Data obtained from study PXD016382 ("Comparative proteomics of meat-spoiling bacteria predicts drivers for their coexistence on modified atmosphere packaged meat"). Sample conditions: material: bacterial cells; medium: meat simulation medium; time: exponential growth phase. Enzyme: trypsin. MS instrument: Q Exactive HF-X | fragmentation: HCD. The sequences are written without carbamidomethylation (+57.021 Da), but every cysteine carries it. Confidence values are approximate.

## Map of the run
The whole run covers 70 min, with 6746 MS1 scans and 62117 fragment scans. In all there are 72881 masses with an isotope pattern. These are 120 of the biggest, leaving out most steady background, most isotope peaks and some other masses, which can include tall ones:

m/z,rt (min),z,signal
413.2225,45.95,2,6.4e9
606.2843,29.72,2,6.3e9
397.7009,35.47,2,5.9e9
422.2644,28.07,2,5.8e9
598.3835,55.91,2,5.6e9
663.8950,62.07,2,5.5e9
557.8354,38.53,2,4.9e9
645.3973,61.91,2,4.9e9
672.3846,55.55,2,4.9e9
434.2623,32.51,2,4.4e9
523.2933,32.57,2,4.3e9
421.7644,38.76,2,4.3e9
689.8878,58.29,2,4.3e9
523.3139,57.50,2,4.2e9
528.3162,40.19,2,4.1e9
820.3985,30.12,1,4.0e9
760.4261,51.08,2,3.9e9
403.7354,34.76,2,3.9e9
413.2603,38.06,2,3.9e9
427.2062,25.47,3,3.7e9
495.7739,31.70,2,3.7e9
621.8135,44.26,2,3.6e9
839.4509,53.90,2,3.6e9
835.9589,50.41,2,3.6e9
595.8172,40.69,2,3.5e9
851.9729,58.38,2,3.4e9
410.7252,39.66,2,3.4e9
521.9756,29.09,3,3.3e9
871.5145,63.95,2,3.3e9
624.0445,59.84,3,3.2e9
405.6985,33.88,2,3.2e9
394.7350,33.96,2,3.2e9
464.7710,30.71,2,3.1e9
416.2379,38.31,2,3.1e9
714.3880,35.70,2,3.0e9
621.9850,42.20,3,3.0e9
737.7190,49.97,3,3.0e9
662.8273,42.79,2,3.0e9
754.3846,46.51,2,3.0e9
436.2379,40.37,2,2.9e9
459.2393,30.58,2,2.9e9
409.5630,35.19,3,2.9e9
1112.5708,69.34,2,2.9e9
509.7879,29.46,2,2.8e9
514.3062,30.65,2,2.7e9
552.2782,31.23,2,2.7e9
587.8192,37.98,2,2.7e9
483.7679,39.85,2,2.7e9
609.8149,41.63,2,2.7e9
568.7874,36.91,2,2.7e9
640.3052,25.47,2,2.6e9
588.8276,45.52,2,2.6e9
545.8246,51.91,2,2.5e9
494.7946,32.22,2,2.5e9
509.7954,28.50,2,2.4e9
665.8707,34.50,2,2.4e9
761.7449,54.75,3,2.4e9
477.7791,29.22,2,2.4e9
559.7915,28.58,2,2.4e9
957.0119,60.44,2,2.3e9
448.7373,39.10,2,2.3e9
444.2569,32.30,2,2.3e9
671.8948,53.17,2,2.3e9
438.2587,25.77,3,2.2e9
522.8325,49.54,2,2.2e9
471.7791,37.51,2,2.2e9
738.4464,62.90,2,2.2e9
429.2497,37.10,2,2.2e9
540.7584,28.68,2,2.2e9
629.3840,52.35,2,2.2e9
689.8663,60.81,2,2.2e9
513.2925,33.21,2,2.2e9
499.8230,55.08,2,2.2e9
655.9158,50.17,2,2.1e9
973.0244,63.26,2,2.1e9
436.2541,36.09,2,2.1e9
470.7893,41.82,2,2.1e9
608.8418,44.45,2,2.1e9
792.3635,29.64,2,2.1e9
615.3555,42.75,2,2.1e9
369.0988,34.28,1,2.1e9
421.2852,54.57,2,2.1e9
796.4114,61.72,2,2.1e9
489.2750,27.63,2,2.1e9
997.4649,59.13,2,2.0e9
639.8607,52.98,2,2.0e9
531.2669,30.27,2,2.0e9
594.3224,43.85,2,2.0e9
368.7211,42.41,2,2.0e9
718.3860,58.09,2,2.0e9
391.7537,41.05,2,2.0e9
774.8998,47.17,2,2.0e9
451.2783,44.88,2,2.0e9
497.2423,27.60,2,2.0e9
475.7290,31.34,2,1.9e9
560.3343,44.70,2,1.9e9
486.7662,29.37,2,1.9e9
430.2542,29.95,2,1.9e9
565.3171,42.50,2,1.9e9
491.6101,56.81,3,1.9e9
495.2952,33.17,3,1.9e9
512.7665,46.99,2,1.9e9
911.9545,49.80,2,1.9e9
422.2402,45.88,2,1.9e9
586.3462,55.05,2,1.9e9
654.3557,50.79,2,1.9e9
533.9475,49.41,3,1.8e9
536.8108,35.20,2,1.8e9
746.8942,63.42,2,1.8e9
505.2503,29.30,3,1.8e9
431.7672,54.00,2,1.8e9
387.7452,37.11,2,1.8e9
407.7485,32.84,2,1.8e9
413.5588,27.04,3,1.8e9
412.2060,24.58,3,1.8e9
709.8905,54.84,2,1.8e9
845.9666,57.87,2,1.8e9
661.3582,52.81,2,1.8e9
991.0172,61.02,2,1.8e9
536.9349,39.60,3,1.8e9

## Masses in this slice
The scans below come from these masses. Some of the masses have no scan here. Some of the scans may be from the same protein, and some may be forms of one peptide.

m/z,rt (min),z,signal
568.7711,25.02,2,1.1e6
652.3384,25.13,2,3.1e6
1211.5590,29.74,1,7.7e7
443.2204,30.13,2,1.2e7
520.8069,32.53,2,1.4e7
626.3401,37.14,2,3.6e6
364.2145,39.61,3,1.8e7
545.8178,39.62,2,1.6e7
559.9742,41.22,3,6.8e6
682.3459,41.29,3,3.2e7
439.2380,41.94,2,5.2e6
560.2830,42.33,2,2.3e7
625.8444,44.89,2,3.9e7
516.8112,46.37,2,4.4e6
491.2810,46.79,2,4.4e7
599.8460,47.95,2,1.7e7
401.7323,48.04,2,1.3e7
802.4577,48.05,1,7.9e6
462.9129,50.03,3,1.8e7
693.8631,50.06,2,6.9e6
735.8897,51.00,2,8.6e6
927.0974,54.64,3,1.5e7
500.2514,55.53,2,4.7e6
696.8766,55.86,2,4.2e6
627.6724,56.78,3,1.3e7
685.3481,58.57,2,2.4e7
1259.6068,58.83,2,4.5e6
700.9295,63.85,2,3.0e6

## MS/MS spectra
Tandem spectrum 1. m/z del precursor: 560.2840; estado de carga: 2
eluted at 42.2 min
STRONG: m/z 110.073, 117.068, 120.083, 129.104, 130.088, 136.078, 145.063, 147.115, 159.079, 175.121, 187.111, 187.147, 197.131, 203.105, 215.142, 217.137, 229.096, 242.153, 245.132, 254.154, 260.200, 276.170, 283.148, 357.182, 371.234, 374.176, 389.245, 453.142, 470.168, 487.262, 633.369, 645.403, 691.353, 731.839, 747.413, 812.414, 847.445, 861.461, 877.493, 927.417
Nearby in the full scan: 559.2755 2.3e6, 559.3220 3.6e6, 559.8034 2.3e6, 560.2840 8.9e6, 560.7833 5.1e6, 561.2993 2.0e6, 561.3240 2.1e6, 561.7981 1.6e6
Assignments: 117.068 [a2], 120.083 [imm. F], 129.104 [y1-H2O], 130.088 [y1-NH3], 145.063 [b2], 147.115 [y1], 217.137 [PF-CO internal], 229.096 [NN internal], 245.132 [PF internal], 260.200 [y2], 371.234 [y3-H2O], 374.176 [PFE internal], 389.245 [y3], 470.168 [b5-NH3], 487.262 [PFEI internal], 633.369 [y5], 747.413 [y6], 861.461 [y7]
Matches:
1) GSNNNPFEIK | 99%

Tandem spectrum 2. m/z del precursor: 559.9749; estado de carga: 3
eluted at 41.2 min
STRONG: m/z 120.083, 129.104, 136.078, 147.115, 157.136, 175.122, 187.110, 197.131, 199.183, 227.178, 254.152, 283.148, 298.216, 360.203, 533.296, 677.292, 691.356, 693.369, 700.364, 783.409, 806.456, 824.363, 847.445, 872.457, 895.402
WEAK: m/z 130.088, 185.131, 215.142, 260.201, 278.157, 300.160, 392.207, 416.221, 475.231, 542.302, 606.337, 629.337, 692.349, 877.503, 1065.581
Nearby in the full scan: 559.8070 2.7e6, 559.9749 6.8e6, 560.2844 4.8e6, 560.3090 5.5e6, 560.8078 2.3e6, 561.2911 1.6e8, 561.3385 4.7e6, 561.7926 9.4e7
Assignments: 120.083 [b2-H2O++], 129.104 [y1-H2O], 130.088 [y1-NH3], 147.115 [y1], 278.157 [y2], 392.207 [b8-H2O++], 416.221 [ISTN internal], 542.302 [b5], 606.337 [y5], 629.337 [b6], 693.369 [y6], 783.409 [b8-H2O], 806.456 [y7], 872.457 [b9]
Matches:
1) KQVADSATAISTNIMK | 99%

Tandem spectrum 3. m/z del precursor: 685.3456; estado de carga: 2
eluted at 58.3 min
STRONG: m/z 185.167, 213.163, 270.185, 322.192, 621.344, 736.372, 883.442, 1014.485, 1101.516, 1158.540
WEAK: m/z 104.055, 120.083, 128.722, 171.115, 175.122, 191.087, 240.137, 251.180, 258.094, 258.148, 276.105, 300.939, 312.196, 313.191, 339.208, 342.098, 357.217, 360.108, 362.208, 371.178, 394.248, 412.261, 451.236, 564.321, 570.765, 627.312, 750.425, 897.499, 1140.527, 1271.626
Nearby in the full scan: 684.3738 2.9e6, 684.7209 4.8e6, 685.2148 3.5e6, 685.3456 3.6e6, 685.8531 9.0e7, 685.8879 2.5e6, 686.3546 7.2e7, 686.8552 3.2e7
Assignments: 120.083 [imm. F], 342.098 [b3-H2O], 360.108 [b3], 362.208 [y3], 750.425 [y7], 897.499 [y8]
Matches:
1) EDDLFGAFITNK | 45%

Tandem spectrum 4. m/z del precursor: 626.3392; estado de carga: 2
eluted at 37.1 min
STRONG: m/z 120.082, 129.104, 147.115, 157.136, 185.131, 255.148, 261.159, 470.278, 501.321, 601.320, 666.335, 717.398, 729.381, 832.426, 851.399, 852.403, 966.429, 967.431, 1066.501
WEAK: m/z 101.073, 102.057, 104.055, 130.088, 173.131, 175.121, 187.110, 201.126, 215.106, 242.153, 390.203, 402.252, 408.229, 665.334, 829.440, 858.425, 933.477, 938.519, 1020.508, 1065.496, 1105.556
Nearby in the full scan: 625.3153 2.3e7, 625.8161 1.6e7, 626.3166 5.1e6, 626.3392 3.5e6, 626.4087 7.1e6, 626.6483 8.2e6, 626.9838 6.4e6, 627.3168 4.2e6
Assignments: 102.057 [imm. E], 120.082 [imm. F], 130.088 [y1-NH3], 147.115 [y1], 829.440 [b7], 1105.556 [b9]
Matches:
1) RLPNAYNFEK | 60%

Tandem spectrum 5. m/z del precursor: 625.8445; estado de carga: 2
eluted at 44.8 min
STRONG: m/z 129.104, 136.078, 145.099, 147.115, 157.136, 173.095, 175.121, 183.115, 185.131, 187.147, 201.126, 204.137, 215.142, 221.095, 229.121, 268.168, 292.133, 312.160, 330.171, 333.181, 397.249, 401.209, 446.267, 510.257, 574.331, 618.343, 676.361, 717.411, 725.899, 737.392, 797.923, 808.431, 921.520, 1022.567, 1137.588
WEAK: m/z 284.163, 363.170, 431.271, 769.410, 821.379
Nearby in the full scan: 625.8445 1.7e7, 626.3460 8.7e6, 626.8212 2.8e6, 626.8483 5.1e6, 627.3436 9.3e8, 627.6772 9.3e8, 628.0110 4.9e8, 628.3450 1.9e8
Assignments: 129.104 [y1-H2O], 136.078 [imm. Y], 147.115 [y1], 157.136 [LA-CO internal], 185.131 [LA internal], 187.147 [TL-CO internal], 201.126 [a2], 215.142 [TL internal], 229.121 [b2], 292.133 [YQ internal], 312.160 [b3-H2O], 330.171 [b3], 333.181 [y3], 363.170 [AYQ internal], 401.209 [DTLA internal], 446.267 [y4], 574.331 [y5], 737.392 [y6], 808.431 [y7], 921.520 [y8], 1022.567 [y9], 1137.588 [y10]
Matches:
1) LDTLAYQIGEK | 99%

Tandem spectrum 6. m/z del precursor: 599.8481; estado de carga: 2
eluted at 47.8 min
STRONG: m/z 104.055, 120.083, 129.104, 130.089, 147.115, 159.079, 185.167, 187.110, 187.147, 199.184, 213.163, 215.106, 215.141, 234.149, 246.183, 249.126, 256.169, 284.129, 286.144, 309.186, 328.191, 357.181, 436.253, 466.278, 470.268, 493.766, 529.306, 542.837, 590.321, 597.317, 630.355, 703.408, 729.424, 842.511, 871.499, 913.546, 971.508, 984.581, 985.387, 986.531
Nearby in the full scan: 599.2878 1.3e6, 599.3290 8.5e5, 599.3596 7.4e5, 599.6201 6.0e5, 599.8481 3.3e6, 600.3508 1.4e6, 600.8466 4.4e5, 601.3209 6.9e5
Assignments: 129.104 [y1-H2O], 130.089 [y1-NH3], 147.115 [y1], 185.167 [LV-CO internal], 187.110 [a2], 213.163 [LV internal], 215.106 [b2], 246.183 [y2], 256.169 [AAL internal], 284.129 [PAD internal], 286.144 [b3], 357.181 [b4], 470.268 [b5], 529.306 [y5], 630.355 [y6], 729.424 [y7], 842.511 [y8], 913.546 [y9], 984.581 [y10]
Matches:
1) DVAALVTPADVK | 99%

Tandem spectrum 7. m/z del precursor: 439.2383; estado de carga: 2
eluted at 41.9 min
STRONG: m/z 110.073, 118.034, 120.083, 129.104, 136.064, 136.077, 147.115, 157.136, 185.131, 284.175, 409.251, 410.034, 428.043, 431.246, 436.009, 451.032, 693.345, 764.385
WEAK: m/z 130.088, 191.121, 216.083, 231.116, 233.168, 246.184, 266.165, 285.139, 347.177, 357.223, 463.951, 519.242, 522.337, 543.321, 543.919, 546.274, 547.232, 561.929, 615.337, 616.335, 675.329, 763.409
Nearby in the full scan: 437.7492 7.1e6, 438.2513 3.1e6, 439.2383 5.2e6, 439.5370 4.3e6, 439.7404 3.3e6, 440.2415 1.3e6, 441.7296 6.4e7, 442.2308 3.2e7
Assignments: 110.073 [imm. H], 120.083 [imm. F], 129.104 [y1-H2O], 130.088 [y1-NH3], 147.115 [y1], 157.136 [a2], 185.131 [b2], 266.165 [y2-H2O], 284.175 [y2], 285.139 [FH internal], 347.177 [y5++], 431.246 [y3], 546.274 [y4], 675.329 [y5-H2O], 693.345 [y5], 764.385 [y6]
Matches:
1) LAFDFHK | 99%

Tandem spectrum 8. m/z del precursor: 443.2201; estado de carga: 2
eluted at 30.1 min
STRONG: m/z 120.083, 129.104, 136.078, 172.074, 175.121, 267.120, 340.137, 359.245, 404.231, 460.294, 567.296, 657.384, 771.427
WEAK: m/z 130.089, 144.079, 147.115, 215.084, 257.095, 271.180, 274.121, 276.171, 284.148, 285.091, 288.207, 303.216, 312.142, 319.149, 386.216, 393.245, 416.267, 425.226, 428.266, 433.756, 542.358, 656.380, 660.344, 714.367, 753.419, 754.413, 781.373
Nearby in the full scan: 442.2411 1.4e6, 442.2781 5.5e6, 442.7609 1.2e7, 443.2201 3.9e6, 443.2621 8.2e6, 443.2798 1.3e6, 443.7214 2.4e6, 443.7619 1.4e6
Assignments: 120.083 [imm. F], 136.078 [imm. Y], 144.079 [a2], 172.074 [b2], 175.121 [y1], 276.171 [y2], 386.216 [y3-H2O], 404.231 [y3], 567.296 [y4], 714.367 [y5]
Matches:
1) NGFYQTR | 99%

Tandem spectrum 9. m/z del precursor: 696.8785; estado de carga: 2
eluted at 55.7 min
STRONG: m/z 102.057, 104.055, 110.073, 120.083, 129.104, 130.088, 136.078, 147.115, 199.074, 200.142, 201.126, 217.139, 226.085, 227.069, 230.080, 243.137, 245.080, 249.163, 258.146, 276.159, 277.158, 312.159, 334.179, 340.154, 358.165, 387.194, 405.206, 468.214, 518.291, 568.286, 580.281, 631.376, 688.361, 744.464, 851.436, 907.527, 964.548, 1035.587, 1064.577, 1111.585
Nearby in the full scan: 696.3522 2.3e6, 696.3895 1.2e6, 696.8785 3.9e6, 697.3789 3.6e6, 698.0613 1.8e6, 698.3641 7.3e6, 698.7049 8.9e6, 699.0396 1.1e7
Assignments: 102.057 [a1], 129.104 [y1-H2O], 130.088 [y1-NH3], 136.078 [imm. Y], 147.115 [y1], 227.069 [b2-H2O], 243.137 [IE internal], 245.080 [b2], 249.163 [YL-CO internal], 258.146 [y2-H2O], 276.159 [y2], 277.158 [YL internal], 334.179 [GYL internal], 340.154 [b3-H2O], 358.165 [b3], 387.194 [y3-H2O], 405.206 [y3], 468.214 [b5-H2O], 518.291 [y4], 631.376 [y5], 688.361 [p-NH3++], 744.464 [y6], 907.527 [y7], 964.548 [y8], 1035.587 [y9]
Matches:
1) EDLAGYLIIEEK | 99%

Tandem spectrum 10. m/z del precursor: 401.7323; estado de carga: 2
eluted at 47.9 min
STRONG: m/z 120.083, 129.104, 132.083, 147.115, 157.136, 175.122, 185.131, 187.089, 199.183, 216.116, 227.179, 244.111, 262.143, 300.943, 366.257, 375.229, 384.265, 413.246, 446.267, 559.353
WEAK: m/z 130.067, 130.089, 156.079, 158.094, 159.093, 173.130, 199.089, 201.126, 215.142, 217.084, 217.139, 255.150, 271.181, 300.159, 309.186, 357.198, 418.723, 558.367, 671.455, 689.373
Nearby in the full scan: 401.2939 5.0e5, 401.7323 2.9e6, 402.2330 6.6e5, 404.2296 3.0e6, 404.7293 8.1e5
Assignments: 129.104 [y1-H2O], 130.089 [y1-NH3], 147.115 [y1], 157.136 [LA-CO internal], 159.093 [imm. W], 185.131 [LA internal], 216.116 [a2], 244.111 [b2], 262.143 [y2], 300.159 [ALD internal], 357.198 [b3], 375.229 [y3], 413.246 [LALD internal], 446.267 [y4], 559.353 [y5]
Matches:
1) GWLALDK | 98%

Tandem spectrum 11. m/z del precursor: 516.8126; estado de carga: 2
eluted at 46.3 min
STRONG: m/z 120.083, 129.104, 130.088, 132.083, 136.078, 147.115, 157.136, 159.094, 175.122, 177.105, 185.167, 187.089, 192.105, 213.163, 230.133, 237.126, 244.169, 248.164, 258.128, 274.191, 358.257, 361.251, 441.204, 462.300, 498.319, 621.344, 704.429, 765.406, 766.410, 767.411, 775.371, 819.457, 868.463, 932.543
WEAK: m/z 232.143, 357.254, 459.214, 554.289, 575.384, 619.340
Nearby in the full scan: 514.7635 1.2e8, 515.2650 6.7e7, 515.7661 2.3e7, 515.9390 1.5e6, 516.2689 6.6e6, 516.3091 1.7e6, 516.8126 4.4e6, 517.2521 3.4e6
Assignments: no ion series assigned
Matches: no peptide assigned

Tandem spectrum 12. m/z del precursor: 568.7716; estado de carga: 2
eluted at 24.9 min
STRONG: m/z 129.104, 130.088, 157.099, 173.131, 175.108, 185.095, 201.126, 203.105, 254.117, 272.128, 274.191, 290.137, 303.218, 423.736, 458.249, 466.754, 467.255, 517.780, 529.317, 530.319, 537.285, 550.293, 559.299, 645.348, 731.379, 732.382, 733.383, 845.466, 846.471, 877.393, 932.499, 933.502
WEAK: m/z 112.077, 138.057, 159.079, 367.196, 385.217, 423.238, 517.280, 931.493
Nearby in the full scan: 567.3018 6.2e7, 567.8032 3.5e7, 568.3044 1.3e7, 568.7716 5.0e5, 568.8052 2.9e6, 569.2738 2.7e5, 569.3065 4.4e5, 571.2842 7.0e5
Assignments: 274.191 [y2], 877.393 [y7]
Matches:
1) MKENNMDVR | 35%

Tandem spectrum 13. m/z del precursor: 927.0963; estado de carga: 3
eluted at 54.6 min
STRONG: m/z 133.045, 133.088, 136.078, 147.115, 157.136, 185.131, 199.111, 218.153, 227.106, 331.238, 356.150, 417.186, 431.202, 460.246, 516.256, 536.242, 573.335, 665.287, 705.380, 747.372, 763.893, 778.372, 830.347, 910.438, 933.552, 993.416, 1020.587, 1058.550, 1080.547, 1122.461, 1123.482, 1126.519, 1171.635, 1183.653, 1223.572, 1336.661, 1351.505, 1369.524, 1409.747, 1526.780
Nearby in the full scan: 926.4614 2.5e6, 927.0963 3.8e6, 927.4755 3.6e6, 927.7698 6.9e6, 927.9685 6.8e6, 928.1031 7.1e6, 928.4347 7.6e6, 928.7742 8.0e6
Assignments: 133.045 [imm. C(cam)], 136.078 [imm. Y], 147.115 [y1], 218.153 [y2], 331.238 [y3], 705.380 [y12++], 830.347 [b7], 933.552 [y8], 993.416 [b8], 1020.587 [y9], 1122.461 [b9], 1183.653 [y10], 1351.505 [b11-H2O], 1369.524 [b11], 1409.747 [y12]
Matches:
1) NSQTHFDYECSPEYSDFQLVLAK with an M+1 precursor | 90%

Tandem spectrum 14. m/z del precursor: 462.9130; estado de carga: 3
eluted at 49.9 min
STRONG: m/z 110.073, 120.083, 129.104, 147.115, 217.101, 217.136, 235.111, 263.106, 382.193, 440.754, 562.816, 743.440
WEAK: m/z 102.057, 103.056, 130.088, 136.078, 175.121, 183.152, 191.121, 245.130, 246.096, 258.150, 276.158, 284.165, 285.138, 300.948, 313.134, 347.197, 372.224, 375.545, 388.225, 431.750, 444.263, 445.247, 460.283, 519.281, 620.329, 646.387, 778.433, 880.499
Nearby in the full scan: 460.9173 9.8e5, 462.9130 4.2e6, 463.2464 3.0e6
Assignments: 102.057 [imm. E], 110.073 [imm. H], 120.083 [imm. F], 129.104 [y1-H2O], 130.088 [y1-NH3], 147.115 [y1], 217.136 [PF-CO internal], 235.111 [a2], 245.130 [PF internal], 258.150 [y2-H2O], 263.106 [b2], 276.158 [y2], 284.165 [PSV internal], 285.138 [FH internal], 347.197 [y3], 372.224 [y7++], 375.545 [y10+++], 382.193 [PFH internal], 431.750 [y8-H2O++], 440.754 [y8++], 460.283 [y4], 562.816 [y10++], 620.329 [y11++], 646.387 [y6], 743.440 [y7], 880.499 [y8]
Matches:
1) FDPFHPSVLAEK | 99%

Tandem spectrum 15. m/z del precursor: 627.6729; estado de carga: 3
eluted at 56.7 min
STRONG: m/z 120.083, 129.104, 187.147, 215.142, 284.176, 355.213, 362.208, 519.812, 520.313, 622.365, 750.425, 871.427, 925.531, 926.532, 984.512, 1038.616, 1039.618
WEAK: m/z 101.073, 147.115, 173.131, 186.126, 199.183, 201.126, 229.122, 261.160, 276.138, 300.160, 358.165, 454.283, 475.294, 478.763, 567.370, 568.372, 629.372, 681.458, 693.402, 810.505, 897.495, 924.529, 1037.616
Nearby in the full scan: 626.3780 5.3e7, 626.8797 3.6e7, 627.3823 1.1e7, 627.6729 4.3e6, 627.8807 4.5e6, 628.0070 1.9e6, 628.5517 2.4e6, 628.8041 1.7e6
Assignments: 120.083 [imm. F], 129.104 [y1-H2O], 147.115 [y1], 199.183 [a2], 261.160 [y2], 276.138 [FGA internal], 362.208 [y3], 475.294 [y4], 622.365 [y5], 693.402 [y6], 750.425 [y7], 871.427 [b7], 897.495 [y8], 984.512 [b8]
Matches:
1) ILEREDDLFGAFITNK | 99%
Probable co-eluting peptide: TLLDELLVAHK (2+, m/z 626.38): 215.142 [b2], 284.176 [y2], 355.213 [y3], 454.283 [y4], 567.370 [y5], 924.529 [y8], 1037.616 [y9]

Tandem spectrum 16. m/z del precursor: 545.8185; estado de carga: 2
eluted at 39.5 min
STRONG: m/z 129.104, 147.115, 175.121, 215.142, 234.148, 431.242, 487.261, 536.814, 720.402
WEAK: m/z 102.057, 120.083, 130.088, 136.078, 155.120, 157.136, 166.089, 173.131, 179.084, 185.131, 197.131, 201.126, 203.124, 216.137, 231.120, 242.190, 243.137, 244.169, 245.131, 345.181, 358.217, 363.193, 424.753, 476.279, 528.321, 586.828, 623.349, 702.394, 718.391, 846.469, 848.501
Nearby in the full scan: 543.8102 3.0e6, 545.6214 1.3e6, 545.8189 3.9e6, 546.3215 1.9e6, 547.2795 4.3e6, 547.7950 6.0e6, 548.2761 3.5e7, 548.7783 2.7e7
Assignments: 102.057 [a1], 120.083 [imm. F], 129.104 [y1-H2O], 130.088 [y1-NH3], 147.115 [y1], 215.142 [a2], 216.137 [y2-H2O], 234.148 [y2], 242.190 [LK internal], 243.137 [b2], 245.131 [PF internal], 345.181 [y3-H2O], 358.217 [PFL internal], 363.193 [y3], 424.753 [y7++], 476.279 [y4], 487.261 [PFLE internal], 536.814 [p-H2O++], 623.349 [y5], 702.394 [y6-H2O], 720.402 [y6], 848.501 [y7]
Matches:
1) ELKPFLESK | 99%

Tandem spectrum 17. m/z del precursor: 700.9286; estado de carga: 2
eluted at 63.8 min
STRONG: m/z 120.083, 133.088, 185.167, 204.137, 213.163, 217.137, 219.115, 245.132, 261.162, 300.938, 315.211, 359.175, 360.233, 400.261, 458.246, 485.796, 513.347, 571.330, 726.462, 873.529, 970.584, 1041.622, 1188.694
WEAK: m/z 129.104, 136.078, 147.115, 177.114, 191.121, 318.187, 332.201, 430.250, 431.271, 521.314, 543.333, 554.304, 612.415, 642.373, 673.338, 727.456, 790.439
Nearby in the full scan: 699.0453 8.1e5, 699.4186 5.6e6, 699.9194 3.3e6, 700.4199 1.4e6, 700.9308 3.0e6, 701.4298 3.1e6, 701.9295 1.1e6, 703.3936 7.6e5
Assignments: 120.083 [imm. F], 129.104 [y1-H2O], 147.115 [y1], 185.167 [a2], 191.121 [FA-CO internal], 204.137 [y2], 213.163 [b2], 217.137 [PF-CO internal], 219.115 [FA internal], 245.132 [PF internal], 261.162 [LF internal], 332.201 [LFA internal], 359.175 [PFN internal], 360.233 [b3], 400.261 [y4], 431.271 [b4], 458.246 [PFNV internal], 485.796 [y9++], 513.347 [y5], 521.314 [y10++], 571.330 [PFNVL internal], 612.415 [y6], 726.462 [y7], 873.529 [y8], 970.584 [y9], 1041.622 [y10], 1188.694 [y11]
Matches:
1) VLFAPFNVLPVGK | 99%

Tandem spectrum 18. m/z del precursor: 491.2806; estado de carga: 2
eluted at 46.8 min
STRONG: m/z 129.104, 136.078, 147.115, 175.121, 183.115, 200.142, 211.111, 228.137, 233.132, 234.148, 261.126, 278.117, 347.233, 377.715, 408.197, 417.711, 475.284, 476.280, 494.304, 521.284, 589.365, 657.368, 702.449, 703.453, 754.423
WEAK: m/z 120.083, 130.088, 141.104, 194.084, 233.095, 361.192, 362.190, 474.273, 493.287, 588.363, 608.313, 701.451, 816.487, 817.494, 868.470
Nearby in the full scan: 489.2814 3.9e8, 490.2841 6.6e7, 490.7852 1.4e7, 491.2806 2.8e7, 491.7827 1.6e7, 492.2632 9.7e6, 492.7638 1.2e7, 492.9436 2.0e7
Assignments: 120.083 [imm. F], 129.104 [y1-H2O], 130.088 [y1-NH3], 136.078 [imm. Y], 147.115 [y1], 200.142 [a2], 211.111 [b2-NH3], 228.137 [b2], 233.132 [PY-CO internal], 234.148 [y2], 261.126 [PY internal], 347.233 [y3], 377.715 [y6++], 408.197 [PYF internal], 494.304 [y4], 521.284 [PYFL internal], 608.313 [PYFLS internal], 657.368 [y5], 754.423 [y6], 868.470 [y7]
Matches:
1) LNPYFLSK | 99%

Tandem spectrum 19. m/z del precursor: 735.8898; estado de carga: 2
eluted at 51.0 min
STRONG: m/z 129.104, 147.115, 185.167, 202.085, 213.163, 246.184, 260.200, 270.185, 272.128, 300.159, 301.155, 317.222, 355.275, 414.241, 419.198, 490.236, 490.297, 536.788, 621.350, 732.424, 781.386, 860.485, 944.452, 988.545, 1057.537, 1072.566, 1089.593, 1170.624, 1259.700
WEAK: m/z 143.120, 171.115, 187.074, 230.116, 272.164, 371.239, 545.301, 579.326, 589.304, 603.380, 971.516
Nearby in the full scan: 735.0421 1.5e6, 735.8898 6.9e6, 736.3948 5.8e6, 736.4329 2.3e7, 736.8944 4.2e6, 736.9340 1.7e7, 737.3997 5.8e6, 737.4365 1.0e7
Assignments: 129.104 [y1-H2O], 147.115 [y1], 202.085 [b2], 301.155 [b3], 414.241 [b4], 579.326 [y5], 781.386 [y7], 944.452 [y8], 1057.537 [y9], 1170.624 [y10]
Matches:
1) SNVLIYSDTSLMK | 98%

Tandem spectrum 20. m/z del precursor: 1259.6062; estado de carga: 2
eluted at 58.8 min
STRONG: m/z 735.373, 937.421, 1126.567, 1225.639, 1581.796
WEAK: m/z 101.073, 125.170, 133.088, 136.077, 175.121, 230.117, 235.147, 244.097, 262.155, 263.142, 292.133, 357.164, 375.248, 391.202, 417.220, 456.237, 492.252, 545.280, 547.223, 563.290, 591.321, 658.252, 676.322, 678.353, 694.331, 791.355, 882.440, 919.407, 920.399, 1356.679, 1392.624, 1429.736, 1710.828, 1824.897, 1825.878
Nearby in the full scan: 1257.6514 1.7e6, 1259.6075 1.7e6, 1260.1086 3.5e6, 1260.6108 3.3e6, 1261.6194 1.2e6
Assignments: 101.073 [imm. Q], 136.077 [imm. Y], 175.121 [y1], 230.117 [QT internal], 235.147 [a2], 244.097 [NE internal], 262.155 [y2], 263.142 [b2], 292.133 [YQ internal], 357.164 [PQM internal], 391.202 [b3], 456.237 [PQMV internal], 492.252 [b4], 545.280 [b5-H2O], 563.290 [b5], 591.321 [y5], 676.322 [b6-H2O], 678.353 [y6], 694.331 [b6], 735.373 [y7], 791.355 [b7-NH3], 882.440 [y8], 919.407 [b8-H2O], 920.399 [b8-NH3], 937.421 [b8], 1126.567 [y10], 1225.639 [y11], 1356.679 [y12], 1581.796 [y14], 1710.828 [y15], 1824.897 [y16]
Matches:
1) VYQTAMNEPQMVPFFGSSELSR | 99%

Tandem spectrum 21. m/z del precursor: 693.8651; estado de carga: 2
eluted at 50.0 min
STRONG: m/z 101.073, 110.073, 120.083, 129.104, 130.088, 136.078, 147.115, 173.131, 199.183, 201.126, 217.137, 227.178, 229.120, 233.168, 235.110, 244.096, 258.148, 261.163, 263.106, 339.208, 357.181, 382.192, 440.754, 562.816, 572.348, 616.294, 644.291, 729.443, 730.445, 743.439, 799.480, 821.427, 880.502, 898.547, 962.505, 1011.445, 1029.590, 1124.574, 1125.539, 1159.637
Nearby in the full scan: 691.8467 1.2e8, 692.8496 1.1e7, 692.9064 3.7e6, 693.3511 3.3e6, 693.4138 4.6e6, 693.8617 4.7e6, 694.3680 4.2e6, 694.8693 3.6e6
The same neutral mass as scan 14, in a different charge state and at about the same time. The peaks in common include scan 14's b2, y1, y7, y8, y8++ and y10++.
Assignments: 110.073 [imm. H], 120.083 [imm. F], 129.104 [y1-H2O], 130.088 [y1-NH3], 147.115 [y1], 235.110 [a2], 258.148 [y2-H2O], 263.106 [b2], 382.192 [PFH internal], 440.754 [y8++], 562.816 [y10++], 616.294 [a5], 644.291 [b5], 743.439 [y7], 880.502 [y8]
Matches:
1) FDPFHPSVLAEK | 90%
Probable co-eluting peptide: IDQMVNIPQLSK (2+, m/z 693.39): 229.120 [b2], 357.181 [b3], 572.348 [y5], 799.480 [y7], 898.547 [y8], 1029.590 [y9]

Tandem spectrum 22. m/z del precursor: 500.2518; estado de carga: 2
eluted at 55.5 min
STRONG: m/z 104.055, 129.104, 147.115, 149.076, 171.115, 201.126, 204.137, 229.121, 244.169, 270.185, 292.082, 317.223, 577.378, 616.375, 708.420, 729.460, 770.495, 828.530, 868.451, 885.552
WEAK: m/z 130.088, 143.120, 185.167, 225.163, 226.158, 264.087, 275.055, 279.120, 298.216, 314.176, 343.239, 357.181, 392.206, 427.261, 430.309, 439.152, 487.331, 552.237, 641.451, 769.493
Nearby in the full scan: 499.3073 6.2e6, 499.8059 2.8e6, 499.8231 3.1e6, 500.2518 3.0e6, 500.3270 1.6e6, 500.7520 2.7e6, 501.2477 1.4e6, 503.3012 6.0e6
Assignments: 104.055 [imm. M], 129.104 [y1-H2O], 130.088 [y1-NH3], 147.115 [y1], 204.137 [y2], 264.087 [a2], 292.082 [b2], 317.223 [y3], 392.206 [MFL internal], 430.309 [y4], 439.152 [CMF internal], 552.237 [CMFL internal], 577.378 [y5], 708.420 [y6], 868.451 [y7]
Matches:
1) MCMFLLGK | 99%
Probable co-eluting peptide: IGVIENLLK (2+, m/z 499.82): 171.115 [b2], 270.185 [b3], 487.331 [y4], 616.375 [y5], 729.460 [y6], 828.530 [y7], 885.552 [y8]

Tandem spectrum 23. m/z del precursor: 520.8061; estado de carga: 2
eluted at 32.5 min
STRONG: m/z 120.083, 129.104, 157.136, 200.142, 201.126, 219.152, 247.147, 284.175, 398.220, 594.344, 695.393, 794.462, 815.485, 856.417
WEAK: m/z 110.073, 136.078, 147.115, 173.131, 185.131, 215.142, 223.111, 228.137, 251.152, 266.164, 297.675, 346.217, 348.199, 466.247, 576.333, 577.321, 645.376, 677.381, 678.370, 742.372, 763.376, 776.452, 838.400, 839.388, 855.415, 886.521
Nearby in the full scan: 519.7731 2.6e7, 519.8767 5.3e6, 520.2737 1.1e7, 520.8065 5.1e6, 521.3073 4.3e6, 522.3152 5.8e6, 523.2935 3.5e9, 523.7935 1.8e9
Assignments: 110.073 [imm. H], 120.083 [imm. F], 129.104 [y1-H2O], 147.115 [y1], 173.131 [VT-CO internal], 201.126 [VT internal], 219.152 [a2], 247.147 [b2], 266.164 [y2-H2O], 284.175 [y2], 297.675 [y5++], 346.217 [b3], 348.199 [y6++], 398.220 [y3], 577.321 [y5-NH3], 594.344 [y5], 677.381 [y6-H2O], 678.370 [y6-NH3], 695.393 [y6], 776.452 [y7-H2O], 794.462 [y7]
Matches:
1) FVVTPVNHK | 99%

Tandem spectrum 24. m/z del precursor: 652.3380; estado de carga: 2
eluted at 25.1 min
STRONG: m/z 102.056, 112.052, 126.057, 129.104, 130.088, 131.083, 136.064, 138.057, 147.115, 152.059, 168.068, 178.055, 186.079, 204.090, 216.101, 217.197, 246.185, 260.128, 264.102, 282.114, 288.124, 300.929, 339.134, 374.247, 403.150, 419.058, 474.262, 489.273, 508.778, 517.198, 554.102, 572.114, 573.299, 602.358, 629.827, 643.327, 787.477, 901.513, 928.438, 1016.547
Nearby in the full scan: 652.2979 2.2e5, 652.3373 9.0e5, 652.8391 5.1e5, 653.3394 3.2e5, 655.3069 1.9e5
Assignments: no ion series assigned
Matches: unknown

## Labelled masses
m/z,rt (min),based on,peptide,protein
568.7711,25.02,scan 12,MKENNMDVR (only a guess),"dltD, if the peptide is right"
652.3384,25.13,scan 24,no label,-
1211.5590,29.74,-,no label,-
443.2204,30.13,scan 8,NGFYQTR,dltD
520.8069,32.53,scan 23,FVVTPVNHK,dltD
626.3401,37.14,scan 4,RLPNAYNFEK (uncertain),"dltD, if the peptide is right"
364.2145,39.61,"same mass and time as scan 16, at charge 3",ELKPFLESK,dltD
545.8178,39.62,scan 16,ELKPFLESK,dltD
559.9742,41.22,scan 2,KQVADSATAISTNIMK,dltD
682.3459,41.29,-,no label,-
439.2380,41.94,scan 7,LAFDFHK,asnA
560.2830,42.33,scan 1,GSNNNPFEIK,dltD
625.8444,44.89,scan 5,LDTLAYQIGEK,dltD
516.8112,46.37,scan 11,no label,-
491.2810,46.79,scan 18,LNPYFLSK,dltD
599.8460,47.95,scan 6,DVAALVTPADVK,ABC transporter permease (A0A2R8A2C4)
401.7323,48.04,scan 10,GWLALDK,dltD
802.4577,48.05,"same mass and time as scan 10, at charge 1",GWLALDK,dltD
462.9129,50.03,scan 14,FDPFHPSVLAEK,dltD
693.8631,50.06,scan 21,FDPFHPSVLAEK,dltD
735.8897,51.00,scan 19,SNVLIYSDTSLMK,ABC transporter permease (A0A2R8A2C4)
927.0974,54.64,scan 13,NSQTHFDYECSPEYSDFQLVLAK with an M+1 precursor,dltD
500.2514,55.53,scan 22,MCMFLLGK,asnA
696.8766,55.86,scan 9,EDLAGYLIIEEK,ABC transporter permease (A0A2R8A2C4)
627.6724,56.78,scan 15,ILEREDDLFGAFITNK,dltD
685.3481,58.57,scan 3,EDDLFGAFITNK (only a guess),"dltD, if the peptide is right"
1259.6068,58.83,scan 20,VYQTAMNEPQMVPFFGSSELSR,dltD
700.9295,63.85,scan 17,VLFAPFNVLPVGK,dltD

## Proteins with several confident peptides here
- Scans 1, 2, 5, 8, 10, 13, 14, 15, 16, 17, 18, 20, 21 and 23: 13 peptides of Protein DltD (dltD, A0A7Z8CYP8). These scans cover residues 22-50, 54-87, 211-226, 247-274, 284-306, 316-324, 377-392 and 401-408 of its 420 residues. Scans 3, 4 and 12 may belong here too.
- Scans 6, 9 and 19: 3 peptides of ABC transporter permease (CKN69_12960, A0A2R8A2C4). These scans cover residues 92-103, 147-158 and 393-405 of its 422 residues.
- Scans 7 and 22: 2 peptides of Aspartate--ammonia ligase (asnA, A0AAW8R766). These scans cover residues 275-281 and 301-308 of its 334 residues.